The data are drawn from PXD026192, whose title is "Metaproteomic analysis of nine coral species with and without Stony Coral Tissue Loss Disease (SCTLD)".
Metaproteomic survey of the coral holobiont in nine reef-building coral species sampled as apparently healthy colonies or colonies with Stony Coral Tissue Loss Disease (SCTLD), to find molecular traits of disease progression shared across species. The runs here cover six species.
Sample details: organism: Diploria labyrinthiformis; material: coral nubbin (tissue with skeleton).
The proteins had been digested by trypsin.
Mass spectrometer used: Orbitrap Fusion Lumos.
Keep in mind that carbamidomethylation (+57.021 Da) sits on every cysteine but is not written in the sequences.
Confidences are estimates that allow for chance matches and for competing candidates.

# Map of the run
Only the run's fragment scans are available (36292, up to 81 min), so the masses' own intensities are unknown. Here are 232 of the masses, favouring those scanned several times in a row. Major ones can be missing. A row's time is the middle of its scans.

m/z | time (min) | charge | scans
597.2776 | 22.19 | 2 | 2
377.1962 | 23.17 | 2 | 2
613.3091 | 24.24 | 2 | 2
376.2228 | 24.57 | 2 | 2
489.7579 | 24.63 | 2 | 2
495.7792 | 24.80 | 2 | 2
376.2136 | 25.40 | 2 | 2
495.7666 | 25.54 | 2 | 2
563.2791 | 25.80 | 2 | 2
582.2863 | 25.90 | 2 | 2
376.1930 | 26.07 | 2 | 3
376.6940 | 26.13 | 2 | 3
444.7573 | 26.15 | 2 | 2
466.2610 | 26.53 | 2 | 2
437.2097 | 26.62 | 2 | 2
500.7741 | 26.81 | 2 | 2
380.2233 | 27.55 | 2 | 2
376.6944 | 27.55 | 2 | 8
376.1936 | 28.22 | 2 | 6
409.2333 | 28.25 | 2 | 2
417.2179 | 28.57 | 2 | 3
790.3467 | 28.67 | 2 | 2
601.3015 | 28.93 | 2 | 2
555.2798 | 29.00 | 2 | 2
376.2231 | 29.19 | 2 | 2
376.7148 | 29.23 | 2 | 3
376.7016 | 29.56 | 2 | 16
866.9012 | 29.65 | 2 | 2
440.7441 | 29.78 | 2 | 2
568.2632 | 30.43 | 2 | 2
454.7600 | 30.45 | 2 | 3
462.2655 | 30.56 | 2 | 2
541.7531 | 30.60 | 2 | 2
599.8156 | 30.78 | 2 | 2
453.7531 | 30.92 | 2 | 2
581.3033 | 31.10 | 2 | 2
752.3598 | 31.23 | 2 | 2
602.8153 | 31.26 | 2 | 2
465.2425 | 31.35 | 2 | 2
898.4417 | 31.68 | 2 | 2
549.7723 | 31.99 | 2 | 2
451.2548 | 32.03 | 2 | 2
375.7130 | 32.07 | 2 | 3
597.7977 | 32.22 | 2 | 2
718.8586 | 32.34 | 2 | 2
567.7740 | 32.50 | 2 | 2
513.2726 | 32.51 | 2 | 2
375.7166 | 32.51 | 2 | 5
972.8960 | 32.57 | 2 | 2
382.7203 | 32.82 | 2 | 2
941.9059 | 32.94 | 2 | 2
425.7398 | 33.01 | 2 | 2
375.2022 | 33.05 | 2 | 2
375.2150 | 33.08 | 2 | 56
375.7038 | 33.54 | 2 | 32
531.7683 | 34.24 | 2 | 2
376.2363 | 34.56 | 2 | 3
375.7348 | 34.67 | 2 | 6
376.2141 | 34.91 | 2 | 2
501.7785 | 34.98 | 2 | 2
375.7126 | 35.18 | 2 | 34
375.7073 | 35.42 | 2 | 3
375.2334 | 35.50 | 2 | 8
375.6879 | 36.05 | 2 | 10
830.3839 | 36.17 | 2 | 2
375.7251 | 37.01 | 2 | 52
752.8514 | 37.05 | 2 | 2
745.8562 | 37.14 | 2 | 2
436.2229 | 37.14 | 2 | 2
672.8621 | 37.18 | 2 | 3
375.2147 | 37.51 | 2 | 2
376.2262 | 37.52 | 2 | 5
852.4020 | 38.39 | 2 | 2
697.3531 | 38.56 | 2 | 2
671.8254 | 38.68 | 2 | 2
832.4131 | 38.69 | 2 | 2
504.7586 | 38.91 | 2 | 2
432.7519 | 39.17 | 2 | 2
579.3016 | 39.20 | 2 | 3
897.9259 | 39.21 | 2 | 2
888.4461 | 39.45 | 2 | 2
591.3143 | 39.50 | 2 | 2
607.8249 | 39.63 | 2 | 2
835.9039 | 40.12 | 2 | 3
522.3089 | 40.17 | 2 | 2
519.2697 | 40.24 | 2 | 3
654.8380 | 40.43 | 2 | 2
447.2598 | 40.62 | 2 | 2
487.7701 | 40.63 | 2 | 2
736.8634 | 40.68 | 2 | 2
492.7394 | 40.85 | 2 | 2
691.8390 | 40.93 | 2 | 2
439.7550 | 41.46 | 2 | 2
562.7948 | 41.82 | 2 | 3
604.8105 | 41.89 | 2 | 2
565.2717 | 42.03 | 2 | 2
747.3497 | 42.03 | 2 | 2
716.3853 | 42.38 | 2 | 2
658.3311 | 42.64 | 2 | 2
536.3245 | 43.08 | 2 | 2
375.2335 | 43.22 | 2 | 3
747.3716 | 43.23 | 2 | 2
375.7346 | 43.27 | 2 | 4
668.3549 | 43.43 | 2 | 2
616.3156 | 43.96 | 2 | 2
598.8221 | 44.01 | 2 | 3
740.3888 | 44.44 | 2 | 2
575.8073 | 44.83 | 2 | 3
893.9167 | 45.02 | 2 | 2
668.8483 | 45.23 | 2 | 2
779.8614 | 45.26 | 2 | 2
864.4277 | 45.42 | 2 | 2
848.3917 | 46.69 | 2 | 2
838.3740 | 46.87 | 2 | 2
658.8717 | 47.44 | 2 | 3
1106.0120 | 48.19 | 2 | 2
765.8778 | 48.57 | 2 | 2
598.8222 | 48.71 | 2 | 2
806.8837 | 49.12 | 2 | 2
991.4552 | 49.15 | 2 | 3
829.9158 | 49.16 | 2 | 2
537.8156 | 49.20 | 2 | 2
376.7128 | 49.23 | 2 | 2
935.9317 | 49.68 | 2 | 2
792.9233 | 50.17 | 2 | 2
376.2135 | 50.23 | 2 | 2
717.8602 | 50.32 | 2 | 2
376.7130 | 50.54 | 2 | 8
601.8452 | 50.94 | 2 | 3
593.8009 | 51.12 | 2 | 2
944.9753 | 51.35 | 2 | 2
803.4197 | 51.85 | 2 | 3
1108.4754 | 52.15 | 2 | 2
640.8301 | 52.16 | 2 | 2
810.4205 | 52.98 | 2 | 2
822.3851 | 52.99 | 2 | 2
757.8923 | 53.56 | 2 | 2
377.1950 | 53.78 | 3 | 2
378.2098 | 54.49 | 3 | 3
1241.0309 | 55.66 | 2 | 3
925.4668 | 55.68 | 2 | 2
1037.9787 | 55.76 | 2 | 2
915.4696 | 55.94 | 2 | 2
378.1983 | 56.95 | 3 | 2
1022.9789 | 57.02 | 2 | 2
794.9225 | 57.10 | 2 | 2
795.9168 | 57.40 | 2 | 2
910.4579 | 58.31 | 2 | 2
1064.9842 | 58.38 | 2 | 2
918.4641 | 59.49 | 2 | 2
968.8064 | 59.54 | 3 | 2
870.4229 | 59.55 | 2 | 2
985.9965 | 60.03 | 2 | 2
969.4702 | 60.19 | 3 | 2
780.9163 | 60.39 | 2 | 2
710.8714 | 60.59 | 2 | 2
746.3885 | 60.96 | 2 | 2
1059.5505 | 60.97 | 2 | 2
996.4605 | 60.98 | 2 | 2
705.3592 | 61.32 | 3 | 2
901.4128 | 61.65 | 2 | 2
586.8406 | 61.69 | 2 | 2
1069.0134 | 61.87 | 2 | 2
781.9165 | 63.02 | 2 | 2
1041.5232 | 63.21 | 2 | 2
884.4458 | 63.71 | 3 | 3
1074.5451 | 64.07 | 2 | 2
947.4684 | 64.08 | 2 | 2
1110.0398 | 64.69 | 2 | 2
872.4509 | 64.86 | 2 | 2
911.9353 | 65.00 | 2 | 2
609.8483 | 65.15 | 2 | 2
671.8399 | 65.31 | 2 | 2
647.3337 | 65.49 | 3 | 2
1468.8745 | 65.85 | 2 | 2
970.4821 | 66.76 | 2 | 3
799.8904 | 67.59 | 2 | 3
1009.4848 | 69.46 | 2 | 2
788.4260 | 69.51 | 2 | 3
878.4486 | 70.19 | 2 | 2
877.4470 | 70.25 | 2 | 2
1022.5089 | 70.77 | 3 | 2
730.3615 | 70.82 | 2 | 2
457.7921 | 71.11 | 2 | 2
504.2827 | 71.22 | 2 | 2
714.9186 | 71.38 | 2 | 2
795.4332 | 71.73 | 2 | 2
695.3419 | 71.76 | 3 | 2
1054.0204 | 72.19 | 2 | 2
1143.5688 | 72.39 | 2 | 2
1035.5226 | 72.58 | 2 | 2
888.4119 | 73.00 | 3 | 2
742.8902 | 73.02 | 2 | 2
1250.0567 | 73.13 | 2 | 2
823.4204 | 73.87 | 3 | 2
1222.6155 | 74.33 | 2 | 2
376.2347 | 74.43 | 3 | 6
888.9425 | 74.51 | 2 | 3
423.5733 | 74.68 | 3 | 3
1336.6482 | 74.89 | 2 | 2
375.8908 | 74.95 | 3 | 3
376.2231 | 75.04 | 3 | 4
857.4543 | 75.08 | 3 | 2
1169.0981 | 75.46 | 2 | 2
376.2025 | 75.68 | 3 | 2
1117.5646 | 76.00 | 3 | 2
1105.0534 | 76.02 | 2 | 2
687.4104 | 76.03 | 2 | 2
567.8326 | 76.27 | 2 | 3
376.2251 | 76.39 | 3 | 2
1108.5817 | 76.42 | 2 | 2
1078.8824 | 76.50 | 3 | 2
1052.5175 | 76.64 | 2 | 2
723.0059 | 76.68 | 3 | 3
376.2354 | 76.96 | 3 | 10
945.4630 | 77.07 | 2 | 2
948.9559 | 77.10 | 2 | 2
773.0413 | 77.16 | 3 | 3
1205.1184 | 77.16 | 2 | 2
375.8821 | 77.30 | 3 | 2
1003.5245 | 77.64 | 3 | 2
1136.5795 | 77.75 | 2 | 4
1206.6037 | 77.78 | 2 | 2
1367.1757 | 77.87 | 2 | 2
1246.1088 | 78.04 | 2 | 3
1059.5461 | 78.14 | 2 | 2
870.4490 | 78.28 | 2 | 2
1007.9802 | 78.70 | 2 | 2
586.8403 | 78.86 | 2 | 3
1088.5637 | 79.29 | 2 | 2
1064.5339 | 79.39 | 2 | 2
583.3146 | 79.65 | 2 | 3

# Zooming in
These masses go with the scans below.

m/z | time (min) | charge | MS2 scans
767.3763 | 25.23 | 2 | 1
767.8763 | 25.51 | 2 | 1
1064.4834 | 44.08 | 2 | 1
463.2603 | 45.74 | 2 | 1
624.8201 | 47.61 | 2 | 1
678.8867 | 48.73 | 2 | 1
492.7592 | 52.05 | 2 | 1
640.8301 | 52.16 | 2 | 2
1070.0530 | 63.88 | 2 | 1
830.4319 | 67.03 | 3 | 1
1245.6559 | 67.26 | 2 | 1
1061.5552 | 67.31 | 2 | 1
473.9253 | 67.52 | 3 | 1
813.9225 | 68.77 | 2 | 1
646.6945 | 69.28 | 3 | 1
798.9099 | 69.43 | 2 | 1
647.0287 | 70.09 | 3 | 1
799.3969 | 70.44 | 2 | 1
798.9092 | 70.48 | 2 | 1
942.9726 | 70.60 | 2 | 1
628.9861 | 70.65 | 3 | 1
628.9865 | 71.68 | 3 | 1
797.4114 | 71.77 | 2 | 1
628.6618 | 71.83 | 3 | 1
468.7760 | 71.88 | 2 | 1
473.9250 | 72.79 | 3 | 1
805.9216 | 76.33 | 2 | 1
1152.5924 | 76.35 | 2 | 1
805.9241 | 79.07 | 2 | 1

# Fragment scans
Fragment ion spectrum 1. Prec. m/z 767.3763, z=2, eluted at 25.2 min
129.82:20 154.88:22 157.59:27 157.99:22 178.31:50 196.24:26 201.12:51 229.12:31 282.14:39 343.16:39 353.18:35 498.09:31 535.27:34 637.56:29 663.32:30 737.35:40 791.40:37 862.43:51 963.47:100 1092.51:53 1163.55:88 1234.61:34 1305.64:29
Top hit: EVAAAETAQQTASEK (high)
Identified fragments: {"a2": 201.12, "b2": 229.12, "b3-18": 282.14, "int AAAE": 343.16, "b4-18": 353.18, "y5": 535.27, "y6": 663.32, "y7": 791.40, "y8": 862.43, "y9": 963.47, "y10": 1092.51, "y11": 1163.55, "y12": 1234.61, "y13": 1305.64}

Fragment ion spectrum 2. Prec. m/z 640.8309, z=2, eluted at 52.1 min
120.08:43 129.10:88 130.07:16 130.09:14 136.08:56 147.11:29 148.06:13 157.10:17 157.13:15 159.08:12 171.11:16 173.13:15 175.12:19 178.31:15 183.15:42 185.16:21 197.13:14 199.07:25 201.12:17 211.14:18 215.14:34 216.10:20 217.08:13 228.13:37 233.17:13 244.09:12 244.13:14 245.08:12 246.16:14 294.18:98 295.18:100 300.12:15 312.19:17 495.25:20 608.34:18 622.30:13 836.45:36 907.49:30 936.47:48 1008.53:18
Top hit: ASNTADLLNSFK (high)
Identified fragments: {"Imm-F": 120.08, "y1-18": 129.10, "y1-17": 130.09, "y1": 147.11, "b2": 159.08, "y2": 294.18, "y4": 495.25, "y5": 608.34, "y7": 836.45, "y8": 907.49, "y9": 1008.53}

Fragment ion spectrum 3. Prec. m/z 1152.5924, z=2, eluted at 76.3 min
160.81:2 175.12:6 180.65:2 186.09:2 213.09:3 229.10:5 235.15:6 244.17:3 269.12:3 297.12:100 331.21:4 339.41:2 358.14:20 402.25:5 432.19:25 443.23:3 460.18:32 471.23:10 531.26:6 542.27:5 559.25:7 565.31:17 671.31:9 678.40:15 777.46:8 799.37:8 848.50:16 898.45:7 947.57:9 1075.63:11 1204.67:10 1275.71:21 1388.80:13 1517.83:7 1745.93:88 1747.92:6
Top hit: QGQ[-17.0265]YVPMEIAEQVAVIYAGVR (low) / Q[-17.0265]GQYVPMEIAEQVAVIYAGVR (very low)
Identified fragments for the first candidate: {"y1": 175.12, "b2": 186.09, "int PM": 229.10, "a3": 269.12, "b3": 297.12, "y3": 331.21, "int PME": 358.14, "y4": 402.25, "a4": 432.19, "b4": 460.18, "int PMEI": 471.23, "a5": 531.26, "int PMEIA": 542.27, "b5": 559.25, "y5": 565.31, "int PMEIAE": 671.31, "y6": 678.40, "y7": 777.46, "y8": 848.50, "y9": 947.57, "y10": 1075.63, "y11": 1204.67, "y12": 1275.71, "y13": 1388.80, "y14": 1517.83, "y16": 1745.93}

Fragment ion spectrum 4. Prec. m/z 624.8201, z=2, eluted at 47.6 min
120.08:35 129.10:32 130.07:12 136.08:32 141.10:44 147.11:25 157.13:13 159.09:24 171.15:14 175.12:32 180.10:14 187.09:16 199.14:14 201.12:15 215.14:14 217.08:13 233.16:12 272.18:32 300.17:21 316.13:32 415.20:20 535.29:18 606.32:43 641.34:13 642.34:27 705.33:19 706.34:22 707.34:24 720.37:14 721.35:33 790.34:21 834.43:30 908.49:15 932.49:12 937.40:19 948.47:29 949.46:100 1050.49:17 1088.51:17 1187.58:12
Top hit: LWDLN[+0.9840]AGTTTR (high)
Identified fragments: {"Imm-W": 159.09, "y1": 175.12, "a2": 272.18, "b2": 300.17, "b3": 415.20, "y5": 535.29, "y6": 606.32, "y7": 721.35, "y8": 834.43, "y9": 949.46}

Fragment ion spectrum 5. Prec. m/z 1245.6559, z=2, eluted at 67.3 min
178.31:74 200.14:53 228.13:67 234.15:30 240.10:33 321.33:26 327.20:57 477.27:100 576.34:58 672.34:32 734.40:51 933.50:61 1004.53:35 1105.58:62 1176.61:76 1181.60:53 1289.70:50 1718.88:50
Top hit: NLVSSAQATQDVLASAAQSAVGSVSK via the M+1 peak (fairly high)
Identified fragments: {"a2": 200.14, "b2": 228.13, "y2": 234.15, "b3": 327.20, "y5": 477.27, "y6": 576.34, "y8": 734.40, "y10": 933.50, "y11": 1004.53, "y18": 1718.88}

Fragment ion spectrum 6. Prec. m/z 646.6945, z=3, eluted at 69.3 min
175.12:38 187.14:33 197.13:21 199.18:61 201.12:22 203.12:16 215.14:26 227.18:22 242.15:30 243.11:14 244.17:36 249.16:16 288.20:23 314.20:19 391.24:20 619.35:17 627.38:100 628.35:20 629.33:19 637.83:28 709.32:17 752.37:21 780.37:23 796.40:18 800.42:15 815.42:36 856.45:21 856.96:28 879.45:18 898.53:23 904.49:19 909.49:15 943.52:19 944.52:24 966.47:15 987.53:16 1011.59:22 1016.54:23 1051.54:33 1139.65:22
Top hit: LINSEEIQSVIRPAGPSK (low)
Identified fragments: {"a2": 199.18, "b2": 227.18, "y16^2+": 856.45, "y16^2+ isotope": 856.96, "y17-17^2+": 904.49, "y10": 1011.59, "y11": 1139.65}

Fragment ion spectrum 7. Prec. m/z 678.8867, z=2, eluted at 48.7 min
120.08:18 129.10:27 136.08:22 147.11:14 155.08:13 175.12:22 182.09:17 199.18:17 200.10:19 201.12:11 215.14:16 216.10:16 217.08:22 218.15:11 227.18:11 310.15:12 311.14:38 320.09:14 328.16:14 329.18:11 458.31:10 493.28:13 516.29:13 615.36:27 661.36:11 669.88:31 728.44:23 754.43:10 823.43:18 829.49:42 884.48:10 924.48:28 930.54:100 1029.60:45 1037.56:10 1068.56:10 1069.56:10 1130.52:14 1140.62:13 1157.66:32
Top hit: QAQVTTLVNNLR (high)
Identified fragments: {"y1": 175.12, "b2-18": 182.09, "b2": 200.10, "int VT": 201.12, "int TL": 215.14, "b3-18": 310.15, "b3-17": 311.14, "b3": 328.16, "int QVT": 329.18, "y4": 516.29, "y5": 615.36, "p-18^2+": 669.88, "y6": 728.44, "y7": 829.49, "y8": 930.54, "y9": 1029.60, "b10": 1069.56, "y10": 1157.66}

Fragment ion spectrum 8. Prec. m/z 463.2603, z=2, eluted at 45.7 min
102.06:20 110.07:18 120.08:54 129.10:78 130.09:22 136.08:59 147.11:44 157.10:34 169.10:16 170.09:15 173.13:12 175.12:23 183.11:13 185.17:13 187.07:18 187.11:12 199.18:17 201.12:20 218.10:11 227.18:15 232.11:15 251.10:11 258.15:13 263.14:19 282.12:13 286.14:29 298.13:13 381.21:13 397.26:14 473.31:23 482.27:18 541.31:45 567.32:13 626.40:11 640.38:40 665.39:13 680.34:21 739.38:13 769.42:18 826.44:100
Top hit: VGEVGSHLK (high)
Identified fragments: {"Imm-E": 102.06, "Imm-H": 110.07, "a2": 129.10, "y1-17": 130.09, "y1": 147.11, "b2": 157.10, "int GE": 187.07, "a3": 258.15, "int GSH": 282.12, "b3": 286.14, "y3": 397.26, "y5": 541.31, "y6": 640.38, "y7": 769.42, "y8": 826.44}

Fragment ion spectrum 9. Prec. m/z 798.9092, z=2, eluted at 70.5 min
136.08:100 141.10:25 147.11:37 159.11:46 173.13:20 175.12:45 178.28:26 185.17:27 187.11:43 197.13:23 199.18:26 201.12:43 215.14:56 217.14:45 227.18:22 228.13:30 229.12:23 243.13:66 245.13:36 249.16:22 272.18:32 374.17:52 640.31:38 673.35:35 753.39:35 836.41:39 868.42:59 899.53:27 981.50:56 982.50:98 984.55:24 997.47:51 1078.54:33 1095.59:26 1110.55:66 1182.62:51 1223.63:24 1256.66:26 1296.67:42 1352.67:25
Top hit: MLEILELDTNSYR (fairly high)
Identified fragments: {"Imm-Y": 136.08, "y1": 175.12, "a2": 217.14, "b2": 245.13, "b3": 374.17, "y5": 640.31, "y7": 868.42, "y8": 997.47, "y9": 1110.55, "y10": 1223.63, "y11": 1352.67}

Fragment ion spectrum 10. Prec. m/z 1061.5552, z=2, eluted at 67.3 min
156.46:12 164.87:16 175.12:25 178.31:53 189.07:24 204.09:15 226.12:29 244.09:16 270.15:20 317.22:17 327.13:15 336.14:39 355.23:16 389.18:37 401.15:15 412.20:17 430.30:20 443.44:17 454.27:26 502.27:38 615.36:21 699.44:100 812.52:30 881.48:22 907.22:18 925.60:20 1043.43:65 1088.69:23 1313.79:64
Top hit: MGFAGN[+0.9840]TEPQYILPTAIAVK (low) / MGFAGNTEPQYILPTAIAVK via the M+1 peak (very low)
Identified fragments for the first candidate: {"b2": 189.07, "int PQ": 226.12, "int AGN[+0.9840]": 244.09, "int PTA": 270.15, "y3": 317.22, "b3": 336.14, "int AIAV": 355.23, "int PQY": 389.18, "y4": 430.30, "int PTAIA": 454.27, "int PQYI": 502.27, "y7": 699.44, "y8": 812.52, "y9": 925.60, "y10": 1088.69, "y12": 1313.79}

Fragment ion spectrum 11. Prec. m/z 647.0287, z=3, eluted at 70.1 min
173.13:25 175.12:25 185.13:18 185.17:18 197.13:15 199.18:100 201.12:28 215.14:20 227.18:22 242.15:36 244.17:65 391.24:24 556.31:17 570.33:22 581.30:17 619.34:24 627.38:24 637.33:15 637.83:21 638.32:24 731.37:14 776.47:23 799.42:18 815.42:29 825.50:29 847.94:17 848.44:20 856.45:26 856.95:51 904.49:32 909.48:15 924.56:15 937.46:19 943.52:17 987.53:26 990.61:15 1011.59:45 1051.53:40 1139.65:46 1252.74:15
Top hit: LIN[+0.9840]SEEIQSVIRPAGPSK (low) / LINSEEIQSVIRPAGPSK via the M+1 peak (very low)
Identified fragments for the first candidate: {"a2": 199.18, "b2": 227.18, "int IQ": 242.15, "y6": 556.31, "y11^2+": 570.33, "y15^2+": 799.42, "y8": 825.50, "y16-18^2+": 847.94, "y16-17^2+": 848.44, "y16^2+": 856.95, "y17-18^2+": 904.49, "y9": 924.56, "y10": 1011.59, "y11": 1139.65, "y12": 1252.74}

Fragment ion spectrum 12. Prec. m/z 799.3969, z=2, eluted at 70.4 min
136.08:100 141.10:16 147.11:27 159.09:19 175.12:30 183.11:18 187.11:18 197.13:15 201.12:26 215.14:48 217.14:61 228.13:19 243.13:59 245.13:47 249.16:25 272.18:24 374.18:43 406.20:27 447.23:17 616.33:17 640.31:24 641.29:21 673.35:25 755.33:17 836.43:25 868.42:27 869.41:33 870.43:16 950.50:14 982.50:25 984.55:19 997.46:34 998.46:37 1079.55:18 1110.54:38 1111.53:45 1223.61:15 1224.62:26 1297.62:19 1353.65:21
Top hit: no peptide assigned

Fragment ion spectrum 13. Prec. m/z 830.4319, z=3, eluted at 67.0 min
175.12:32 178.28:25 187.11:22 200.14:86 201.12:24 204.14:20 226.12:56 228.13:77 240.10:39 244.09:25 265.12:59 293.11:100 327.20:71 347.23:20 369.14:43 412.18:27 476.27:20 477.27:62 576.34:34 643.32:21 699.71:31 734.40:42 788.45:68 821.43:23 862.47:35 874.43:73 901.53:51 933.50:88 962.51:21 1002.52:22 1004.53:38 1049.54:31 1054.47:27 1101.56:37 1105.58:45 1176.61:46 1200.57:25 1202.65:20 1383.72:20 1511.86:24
Top hit: NLVSSAQATQDVLASAAQSAVGSVSK (fairly high)
Identified fragments: {"a2": 200.14, "b2": 228.13, "b3": 327.20, "y5": 477.27, "y6": 576.34, "y8": 734.40, "y9": 862.47, "y10": 933.50, "y11": 1004.53}

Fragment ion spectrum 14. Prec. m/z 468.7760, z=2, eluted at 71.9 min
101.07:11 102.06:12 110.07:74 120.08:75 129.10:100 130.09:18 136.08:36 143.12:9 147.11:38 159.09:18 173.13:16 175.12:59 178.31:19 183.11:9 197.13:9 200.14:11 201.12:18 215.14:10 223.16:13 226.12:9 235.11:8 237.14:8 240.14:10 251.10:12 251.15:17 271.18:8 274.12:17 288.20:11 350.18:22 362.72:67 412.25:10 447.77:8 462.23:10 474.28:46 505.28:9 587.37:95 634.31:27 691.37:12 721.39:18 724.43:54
Top hit: [+42.0106]-AVHLWLR (fairly high)
Identified fragments: {"Imm-H": 110.07, "Imm-W": 159.09, "y1": 175.12, "int HL-28": 223.16, "int VH": 237.14, "int HL": 251.15, "y2-17": 271.18, "y2": 288.20, "b3": 350.18, "y5^2+": 362.72, "y6^2+": 412.25, "y3": 474.28, "y4": 587.37, "y5": 724.43}

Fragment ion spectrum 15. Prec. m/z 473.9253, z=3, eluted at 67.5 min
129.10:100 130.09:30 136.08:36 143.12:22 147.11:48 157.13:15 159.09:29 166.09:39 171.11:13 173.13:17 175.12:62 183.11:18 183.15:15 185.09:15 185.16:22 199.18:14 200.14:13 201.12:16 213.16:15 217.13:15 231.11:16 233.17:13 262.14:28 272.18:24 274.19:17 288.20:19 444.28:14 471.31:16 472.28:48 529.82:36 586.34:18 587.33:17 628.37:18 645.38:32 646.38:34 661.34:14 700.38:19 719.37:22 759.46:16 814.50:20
Top hit: VM[+15.9949]DPFTLKPIDK (high)
Identified fragments: {"y1-18": 129.10, "y1-17": 130.09, "y1": 147.11, "b2-64": 183.11, "y2": 262.14, "y4": 472.28, "y9^2+": 529.82, "y10^2+": 587.33, "y7": 814.50}

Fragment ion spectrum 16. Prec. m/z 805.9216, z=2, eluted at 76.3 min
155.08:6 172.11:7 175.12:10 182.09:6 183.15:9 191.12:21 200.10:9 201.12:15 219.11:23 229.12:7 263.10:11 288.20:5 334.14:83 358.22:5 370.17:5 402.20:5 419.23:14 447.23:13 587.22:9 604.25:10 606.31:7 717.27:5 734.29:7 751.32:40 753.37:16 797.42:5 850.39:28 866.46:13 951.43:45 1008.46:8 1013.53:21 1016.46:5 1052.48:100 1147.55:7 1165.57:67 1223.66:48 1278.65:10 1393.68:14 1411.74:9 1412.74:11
Top hit: QASTPIFLFATAGMR (high)
Identified fragments: {"a2": 172.11, "y1": 175.12, "b2-18": 182.09, "b2": 200.10, "int PIF": 358.22, "b4-18": 370.17, "y6": 606.31, "y7": 753.37, "y8": 866.46, "y9": 1013.53, "y11": 1223.66, "y13": 1411.74, "y13 isotope": 1412.74}

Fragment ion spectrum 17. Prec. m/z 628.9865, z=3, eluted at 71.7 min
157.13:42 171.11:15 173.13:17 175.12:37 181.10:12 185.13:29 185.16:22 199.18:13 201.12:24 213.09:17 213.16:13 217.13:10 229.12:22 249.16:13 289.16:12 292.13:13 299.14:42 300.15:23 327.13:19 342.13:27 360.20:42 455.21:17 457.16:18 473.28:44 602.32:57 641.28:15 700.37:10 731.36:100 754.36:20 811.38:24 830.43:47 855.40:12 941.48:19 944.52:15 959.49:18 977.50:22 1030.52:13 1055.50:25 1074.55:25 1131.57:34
Top hit: ALDPN[+0.9840]EIGPFVEELANR (fairly high)
Identified fragments: {"a2": 157.13, "int IG": 171.11, "y1": 175.12, "b2": 185.13, "int LD-28": 201.12, "int DP": 213.09, "int LD": 229.12, "y2": 289.16, "b3": 300.15, "int PN[+0.9840]E": 342.13, "y3": 360.20, "int PN[+0.9840]EI": 455.21, "int DPN[+0.9840]E": 457.16, "y4": 473.28, "y5": 602.32, "b6": 641.28, "y6": 731.36, "b7": 754.36, "b8": 811.38, "y7": 830.43, "y8-18": 959.49, "y8": 977.50, "b10": 1055.50, "y9": 1074.55, "y10": 1131.57}

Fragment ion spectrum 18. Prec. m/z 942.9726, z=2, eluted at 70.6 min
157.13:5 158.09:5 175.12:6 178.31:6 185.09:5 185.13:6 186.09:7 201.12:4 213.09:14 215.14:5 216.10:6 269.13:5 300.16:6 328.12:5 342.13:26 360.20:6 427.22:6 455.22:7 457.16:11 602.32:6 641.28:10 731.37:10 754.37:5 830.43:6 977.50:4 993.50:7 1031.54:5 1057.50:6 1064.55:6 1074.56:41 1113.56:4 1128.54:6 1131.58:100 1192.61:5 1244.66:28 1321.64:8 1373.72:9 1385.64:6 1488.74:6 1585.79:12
Same neutral mass as scan 17, in a different charge state. Shared peaks include scan 17's y1, y3, y5, y6, y7, y8, y9 and y10.
Top hit: ALDPN[+0.9840]EIGPFVEELANR (high)
Identified fragments: {"a2": 157.13, "y1-17": 158.09, "y1": 175.12, "int DP-28": 185.09, "b2": 185.13, "int AN": 186.09, "int DP": 213.09, "b3": 300.16, "int DPN[+0.9840]": 328.12, "int PN[+0.9840]E": 342.13, "y3": 360.20, "int DPN[+0.9840]E": 457.16, "y5": 602.32, "b6": 641.28, "y6": 731.37, "b7": 754.37, "y7": 830.43, "y8": 977.50, "y9": 1074.56, "y10-18": 1113.56, "y10": 1131.58, "y11": 1244.66, "y12": 1373.72, "y13": 1488.74, "y14": 1585.79}

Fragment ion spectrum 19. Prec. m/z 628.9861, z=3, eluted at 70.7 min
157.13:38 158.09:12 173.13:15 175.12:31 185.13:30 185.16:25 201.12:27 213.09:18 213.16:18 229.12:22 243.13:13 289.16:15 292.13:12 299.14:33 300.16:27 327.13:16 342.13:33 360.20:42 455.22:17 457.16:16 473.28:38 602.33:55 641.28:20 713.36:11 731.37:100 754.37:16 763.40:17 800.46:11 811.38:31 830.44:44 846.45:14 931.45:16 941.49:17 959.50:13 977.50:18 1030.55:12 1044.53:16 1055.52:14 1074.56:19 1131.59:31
Same precursor as scan 17. The peaks in common include scan 17's y3, y4, y5, y6, y7, y8, y9 and y10.
Top hit: ALDPN[+0.9840]EIGPFVEELANR (fairly high)
Identified fragments: {"a2": 157.13, "y1-17": 158.09, "y1": 175.12, "b2": 185.13, "int LD-28": 201.12, "int DP": 213.09, "int LD": 229.12, "int EI": 243.13, "y2": 289.16, "b3": 300.16, "int PN[+0.9840]E": 342.13, "y3": 360.20, "int PN[+0.9840]EI": 455.22, "int DPN[+0.9840]E": 457.16, "y4": 473.28, "y5": 602.33, "b6": 641.28, "y6-18": 713.36, "y6": 731.37, "b7": 754.37, "b8": 811.38, "y7": 830.44, "y8-18": 959.50, "y8": 977.50, "b10": 1055.52, "y9": 1074.56, "y10": 1131.59}

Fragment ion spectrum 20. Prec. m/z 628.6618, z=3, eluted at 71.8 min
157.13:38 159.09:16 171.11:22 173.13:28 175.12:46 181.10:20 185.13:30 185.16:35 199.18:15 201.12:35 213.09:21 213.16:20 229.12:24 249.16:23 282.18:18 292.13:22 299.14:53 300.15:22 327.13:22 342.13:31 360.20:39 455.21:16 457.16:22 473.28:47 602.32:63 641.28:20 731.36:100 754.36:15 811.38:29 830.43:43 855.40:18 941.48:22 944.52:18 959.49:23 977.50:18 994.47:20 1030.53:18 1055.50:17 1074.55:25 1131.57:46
Compared with scan 18, the neutral mass is about 0.97 Da lighter. Recurring here: that scan's y1, y3, y5, y6, y7, y8, y9 and y10.
Top hit: ALDPNEIGPFVEELANR (fairly high)
Identified fragments: {"a2": 157.13, "int IG": 171.11, "y1": 175.12, "b2": 185.13, "int LD-28": 201.12, "int DP": 213.09, "int LD": 229.12, "b3": 300.15, "y3": 360.20, "y4": 473.28, "y5": 602.32, "y6": 731.36, "y7": 830.43, "y8-18": 959.49, "y8": 977.50, "y9": 1074.55, "y10": 1131.57}

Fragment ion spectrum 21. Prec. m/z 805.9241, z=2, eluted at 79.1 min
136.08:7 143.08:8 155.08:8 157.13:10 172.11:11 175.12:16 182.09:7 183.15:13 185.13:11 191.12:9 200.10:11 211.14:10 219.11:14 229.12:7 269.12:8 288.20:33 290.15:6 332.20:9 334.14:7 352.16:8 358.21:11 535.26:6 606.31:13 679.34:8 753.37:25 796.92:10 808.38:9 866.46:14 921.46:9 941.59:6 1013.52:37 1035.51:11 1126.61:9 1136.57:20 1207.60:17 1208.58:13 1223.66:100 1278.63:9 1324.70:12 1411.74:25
The same precursor as scan 16, but 3 min later. The peaks in common include scan 16's b2, y1, y6, y7, y8, y9, y11 and y13.
Top hit: QASTPIFLFATAGMR (high)
Identified fragments: {"a2": 172.11, "y1": 175.12, "b2-18": 182.09, "int PI-28": 183.15, "int FA-28": 191.12, "b2": 200.10, "int PI": 211.14, "int FA": 219.11, "b3-18": 269.12, "int LFA": 332.20, "int PIF": 358.21, "y5": 535.26, "y6": 606.31, "y7": 753.37, "p-18^2+": 796.92, "y8": 866.46, "y9": 1013.52, "y10": 1126.61, "y11": 1223.66, "y12": 1324.70, "y13": 1411.74}

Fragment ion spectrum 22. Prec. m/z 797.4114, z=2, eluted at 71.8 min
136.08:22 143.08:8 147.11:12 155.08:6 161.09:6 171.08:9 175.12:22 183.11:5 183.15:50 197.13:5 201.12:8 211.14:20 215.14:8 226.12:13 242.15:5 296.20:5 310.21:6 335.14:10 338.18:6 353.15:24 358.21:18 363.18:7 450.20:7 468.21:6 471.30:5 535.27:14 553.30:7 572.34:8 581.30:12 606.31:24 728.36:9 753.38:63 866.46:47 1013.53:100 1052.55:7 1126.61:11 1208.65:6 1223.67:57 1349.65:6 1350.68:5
Relative to scan 16, the neutral mass is about 17.02 Da lighter. The peaks in common include that scan's y1, y6, y7, y8, y9 and y11.
Top hit: [-17.0265]-QASTPIFLFATAGMR (high)
Identified fragments: {"a2": 155.08, "y1": 175.12, "int PI-28": 183.15, "int PI": 211.14, "b4-18": 353.15, "int PIF": 358.21, "y3": 363.18, "b5-18": 450.20, "b5": 468.21, "int PIFL": 471.30, "y5": 535.27, "a6": 553.30, "b6": 581.30, "y6": 606.31, "b7": 728.36, "y7": 753.38, "y8": 866.46, "y9": 1013.53, "y10": 1126.61, "y11": 1223.67}

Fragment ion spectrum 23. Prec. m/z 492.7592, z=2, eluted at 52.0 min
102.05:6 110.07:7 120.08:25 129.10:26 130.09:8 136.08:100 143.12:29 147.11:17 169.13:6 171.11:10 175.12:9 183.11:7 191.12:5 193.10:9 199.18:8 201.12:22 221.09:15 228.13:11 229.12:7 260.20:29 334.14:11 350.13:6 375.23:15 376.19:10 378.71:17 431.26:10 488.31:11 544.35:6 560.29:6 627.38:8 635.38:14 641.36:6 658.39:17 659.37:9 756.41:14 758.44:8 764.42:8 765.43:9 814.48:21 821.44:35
Top hit: YGEFIDLK (high)
Identified fragments: {"Imm-E": 102.05, "Imm-F": 120.08, "y1-18": 129.10, "y1-17": 130.09, "Imm-Y": 136.08, "y1": 147.11, "a2": 193.10, "int ID-28": 201.12, "b2": 221.09, "int ID": 229.12, "y2": 260.20, "int GEF": 334.14, "b3": 350.13, "y3": 375.23, "int FID": 376.19, "y4": 488.31, "y5": 635.38, "y6": 764.42, "y7": 821.44}

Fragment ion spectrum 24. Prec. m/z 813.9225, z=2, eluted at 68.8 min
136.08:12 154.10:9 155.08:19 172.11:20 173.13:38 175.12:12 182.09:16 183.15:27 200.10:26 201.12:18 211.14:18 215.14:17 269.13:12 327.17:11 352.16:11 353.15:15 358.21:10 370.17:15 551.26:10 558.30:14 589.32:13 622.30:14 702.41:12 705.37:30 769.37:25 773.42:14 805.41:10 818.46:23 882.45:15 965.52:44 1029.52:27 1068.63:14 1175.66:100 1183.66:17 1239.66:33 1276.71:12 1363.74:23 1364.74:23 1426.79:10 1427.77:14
Compared with scan 21, this peptide measures about 16.00 Da heavier. Shared peaks include that scan's b2 and y1. Moved by the same mass: that scan's y5 to 551.26, y6 to 622.30, y7 to 769.37, y8 to 882.45, y9 to 1029.52.
Top hit: QASTPIFLFATAGM[+15.9949]R (high)
Identified fragments: {"a2": 172.11, "y1": 175.12, "b2-18": 182.09, "b2": 200.10, "b3-18": 269.13, "int PIF": 358.21, "b4-18": 370.17, "y5": 551.26, "y6-64": 558.30, "y6": 622.30, "y13-18^2+": 705.37, "y7": 769.37, "p-17^2+": 805.41, "y8-64": 818.46, "y8": 882.45, "y9-64": 965.52, "y9": 1029.52, "y11-64": 1175.66, "y11": 1239.66, "y12-64": 1276.71, "y13-64": 1363.74, "y13-64 isotope": 1364.74}

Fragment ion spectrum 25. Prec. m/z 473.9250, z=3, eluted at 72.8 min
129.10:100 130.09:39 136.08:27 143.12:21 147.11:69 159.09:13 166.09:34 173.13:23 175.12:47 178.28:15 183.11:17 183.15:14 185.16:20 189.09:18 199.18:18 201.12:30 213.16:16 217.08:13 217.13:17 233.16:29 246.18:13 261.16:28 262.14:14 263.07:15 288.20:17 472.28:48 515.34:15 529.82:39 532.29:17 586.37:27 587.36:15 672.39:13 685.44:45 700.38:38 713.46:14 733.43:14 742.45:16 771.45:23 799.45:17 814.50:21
Same precursor as scan 15, but 5 min later. Shared peaks include scan 15's y1, y2, y4, y7 and y9^2+.
Top hit: VM[+15.9949]DPFTLKPIDK (high)
Identified fragments: {"y1-18": 129.10, "y1-17": 130.09, "y1": 147.11, "b2-64": 183.11, "y2": 262.14, "y4": 472.28, "y9^2+": 529.82, "int PFTLK": 587.36, "y6": 713.46, "y7": 814.50}

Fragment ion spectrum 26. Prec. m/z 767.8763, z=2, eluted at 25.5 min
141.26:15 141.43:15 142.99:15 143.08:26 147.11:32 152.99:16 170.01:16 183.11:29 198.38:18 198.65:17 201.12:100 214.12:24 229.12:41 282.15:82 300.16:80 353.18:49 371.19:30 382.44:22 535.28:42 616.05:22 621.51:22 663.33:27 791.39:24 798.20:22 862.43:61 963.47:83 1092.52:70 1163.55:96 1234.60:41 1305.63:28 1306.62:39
Top hit: EVAAAETAQQTASEK via the M+1 peak (high)
Identified fragments: {"int AA": 143.08, "y1": 147.11, "a2": 201.12, "int AAA": 214.12, "b2": 229.12, "b3-18": 282.15, "b3": 300.16, "b4-18": 353.18, "b4": 371.19, "y5": 535.28, "y6": 663.33, "y7": 791.39, "y8": 862.43, "y9": 963.47, "y10": 1092.52, "y11": 1163.55, "y12": 1234.60, "y13": 1305.63, "y13 isotope": 1306.62}

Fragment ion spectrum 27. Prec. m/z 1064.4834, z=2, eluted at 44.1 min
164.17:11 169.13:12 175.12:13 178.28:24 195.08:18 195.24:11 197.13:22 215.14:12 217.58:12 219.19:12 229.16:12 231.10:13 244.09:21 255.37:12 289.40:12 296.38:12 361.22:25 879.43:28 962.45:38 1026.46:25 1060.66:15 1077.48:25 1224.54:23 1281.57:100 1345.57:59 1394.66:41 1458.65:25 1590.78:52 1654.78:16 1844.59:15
Top hit: ETDQPVIGFDM[+15.9949]GGTSTDVSR (fairly high)
Identified fragments: {"y1": 175.12, "b2": 231.10, "y3": 361.22, "y9": 879.43, "y10": 1026.46, "y11-64": 1077.48, "y13-64": 1281.57, "y13": 1345.57, "y14-64": 1394.66, "y14": 1458.65, "y16": 1654.78}

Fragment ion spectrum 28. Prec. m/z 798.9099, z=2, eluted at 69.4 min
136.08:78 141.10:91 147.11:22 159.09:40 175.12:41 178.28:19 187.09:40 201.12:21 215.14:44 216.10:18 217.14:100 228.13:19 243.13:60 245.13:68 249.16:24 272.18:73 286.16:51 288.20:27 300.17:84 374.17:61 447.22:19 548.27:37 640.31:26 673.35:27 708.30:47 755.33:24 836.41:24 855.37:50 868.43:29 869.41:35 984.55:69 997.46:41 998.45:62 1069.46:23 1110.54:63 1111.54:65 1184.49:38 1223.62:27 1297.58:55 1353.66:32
The same precursor as scan 9. Recurring here: that scan's b2, b3, y1, y5, y7, y8, y9 and y10.
Top hit: MLEILELDTNSYR (fairly high)
Identified fragments: {"Imm-Y": 136.08, "y1": 175.12, "a2": 217.14, "b2": 245.13, "b3": 374.17, "y5": 640.31, "y6": 755.33, "y7": 868.43, "y8": 997.46, "y9": 1110.54, "y9 isotope": 1111.54, "y10": 1223.62}

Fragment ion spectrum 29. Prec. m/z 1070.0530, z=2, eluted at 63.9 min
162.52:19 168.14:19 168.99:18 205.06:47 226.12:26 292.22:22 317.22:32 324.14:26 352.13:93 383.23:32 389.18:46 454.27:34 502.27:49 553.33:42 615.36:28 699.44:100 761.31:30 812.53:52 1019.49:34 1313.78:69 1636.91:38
Top hit: M[+15.9949]GFAGN[+0.9840]TEPQYILPTAIAVK via the M+1 peak (medium) / M[+15.9949]GFAGNTEPQYILPTAIAVK via the M+2 peak (very low)
Identified fragments for the first candidate: {"b2": 205.06, "int PQ": 226.12, "y3": 317.22, "a3": 324.14, "b3": 352.13, "int PQY": 389.18, "int PTAIA": 454.27, "int PQYI": 502.27, "y7": 699.44, "b8-64": 761.31, "y8": 812.53, "y12": 1313.78}

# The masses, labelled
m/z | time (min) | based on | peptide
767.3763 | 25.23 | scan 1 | EVAAAETAQQTASEK
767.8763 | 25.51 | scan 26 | EVAAAETAQQTASEK via the M+1 peak
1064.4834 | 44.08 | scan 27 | ETDQPVIGFDM[+15.9949]GGTSTDVSR
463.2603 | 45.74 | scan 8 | VGEVGSHLK
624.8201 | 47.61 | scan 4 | LWDLN[+0.9840]AGTTTR
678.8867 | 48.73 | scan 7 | QAQVTTLVNNLR
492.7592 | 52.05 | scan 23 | YGEFIDLK
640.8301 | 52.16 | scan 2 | ASNTADLLNSFK
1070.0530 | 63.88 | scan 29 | M[+15.9949]GFAGN[+0.9840]TEPQYILPTAIAVK via the M+1 peak (uncertain)
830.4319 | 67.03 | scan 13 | NLVSSAQATQDVLASAAQSAVGSVSK
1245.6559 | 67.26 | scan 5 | NLVSSAQATQDVLASAAQSAVGSVSK via the M+1 peak
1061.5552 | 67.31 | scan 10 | MGFAGN[+0.9840]TEPQYILPTAIAVK (uncertain)
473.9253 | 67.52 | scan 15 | VM[+15.9949]DPFTLKPIDK
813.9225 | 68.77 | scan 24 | QASTPIFLFATAGM[+15.9949]R
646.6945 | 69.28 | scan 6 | LINSEEIQSVIRPAGPSK (uncertain)
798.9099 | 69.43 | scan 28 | MLEILELDTNSYR
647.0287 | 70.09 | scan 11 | LIN[+0.9840]SEEIQSVIRPAGPSK (uncertain)
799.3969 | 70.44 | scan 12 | unknown
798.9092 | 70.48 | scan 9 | MLEILELDTNSYR
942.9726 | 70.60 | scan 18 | ALDPN[+0.9840]EIGPFVEELANR
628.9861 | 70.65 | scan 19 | ALDPN[+0.9840]EIGPFVEELANR
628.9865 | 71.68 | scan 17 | ALDPN[+0.9840]EIGPFVEELANR
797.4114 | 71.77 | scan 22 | [-17.0265]-QASTPIFLFATAGMR
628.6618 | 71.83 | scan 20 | ALDPNEIGPFVEELANR
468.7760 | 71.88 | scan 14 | [+42.0106]-AVHLWLR
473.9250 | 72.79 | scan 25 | VM[+15.9949]DPFTLKPIDK
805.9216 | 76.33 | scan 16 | QASTPIFLFATAGMR
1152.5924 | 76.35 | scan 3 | QGQ[-17.0265]YVPMEIAEQVAVIYAGVR (uncertain)
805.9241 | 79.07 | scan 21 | QASTPIFLFATAGMR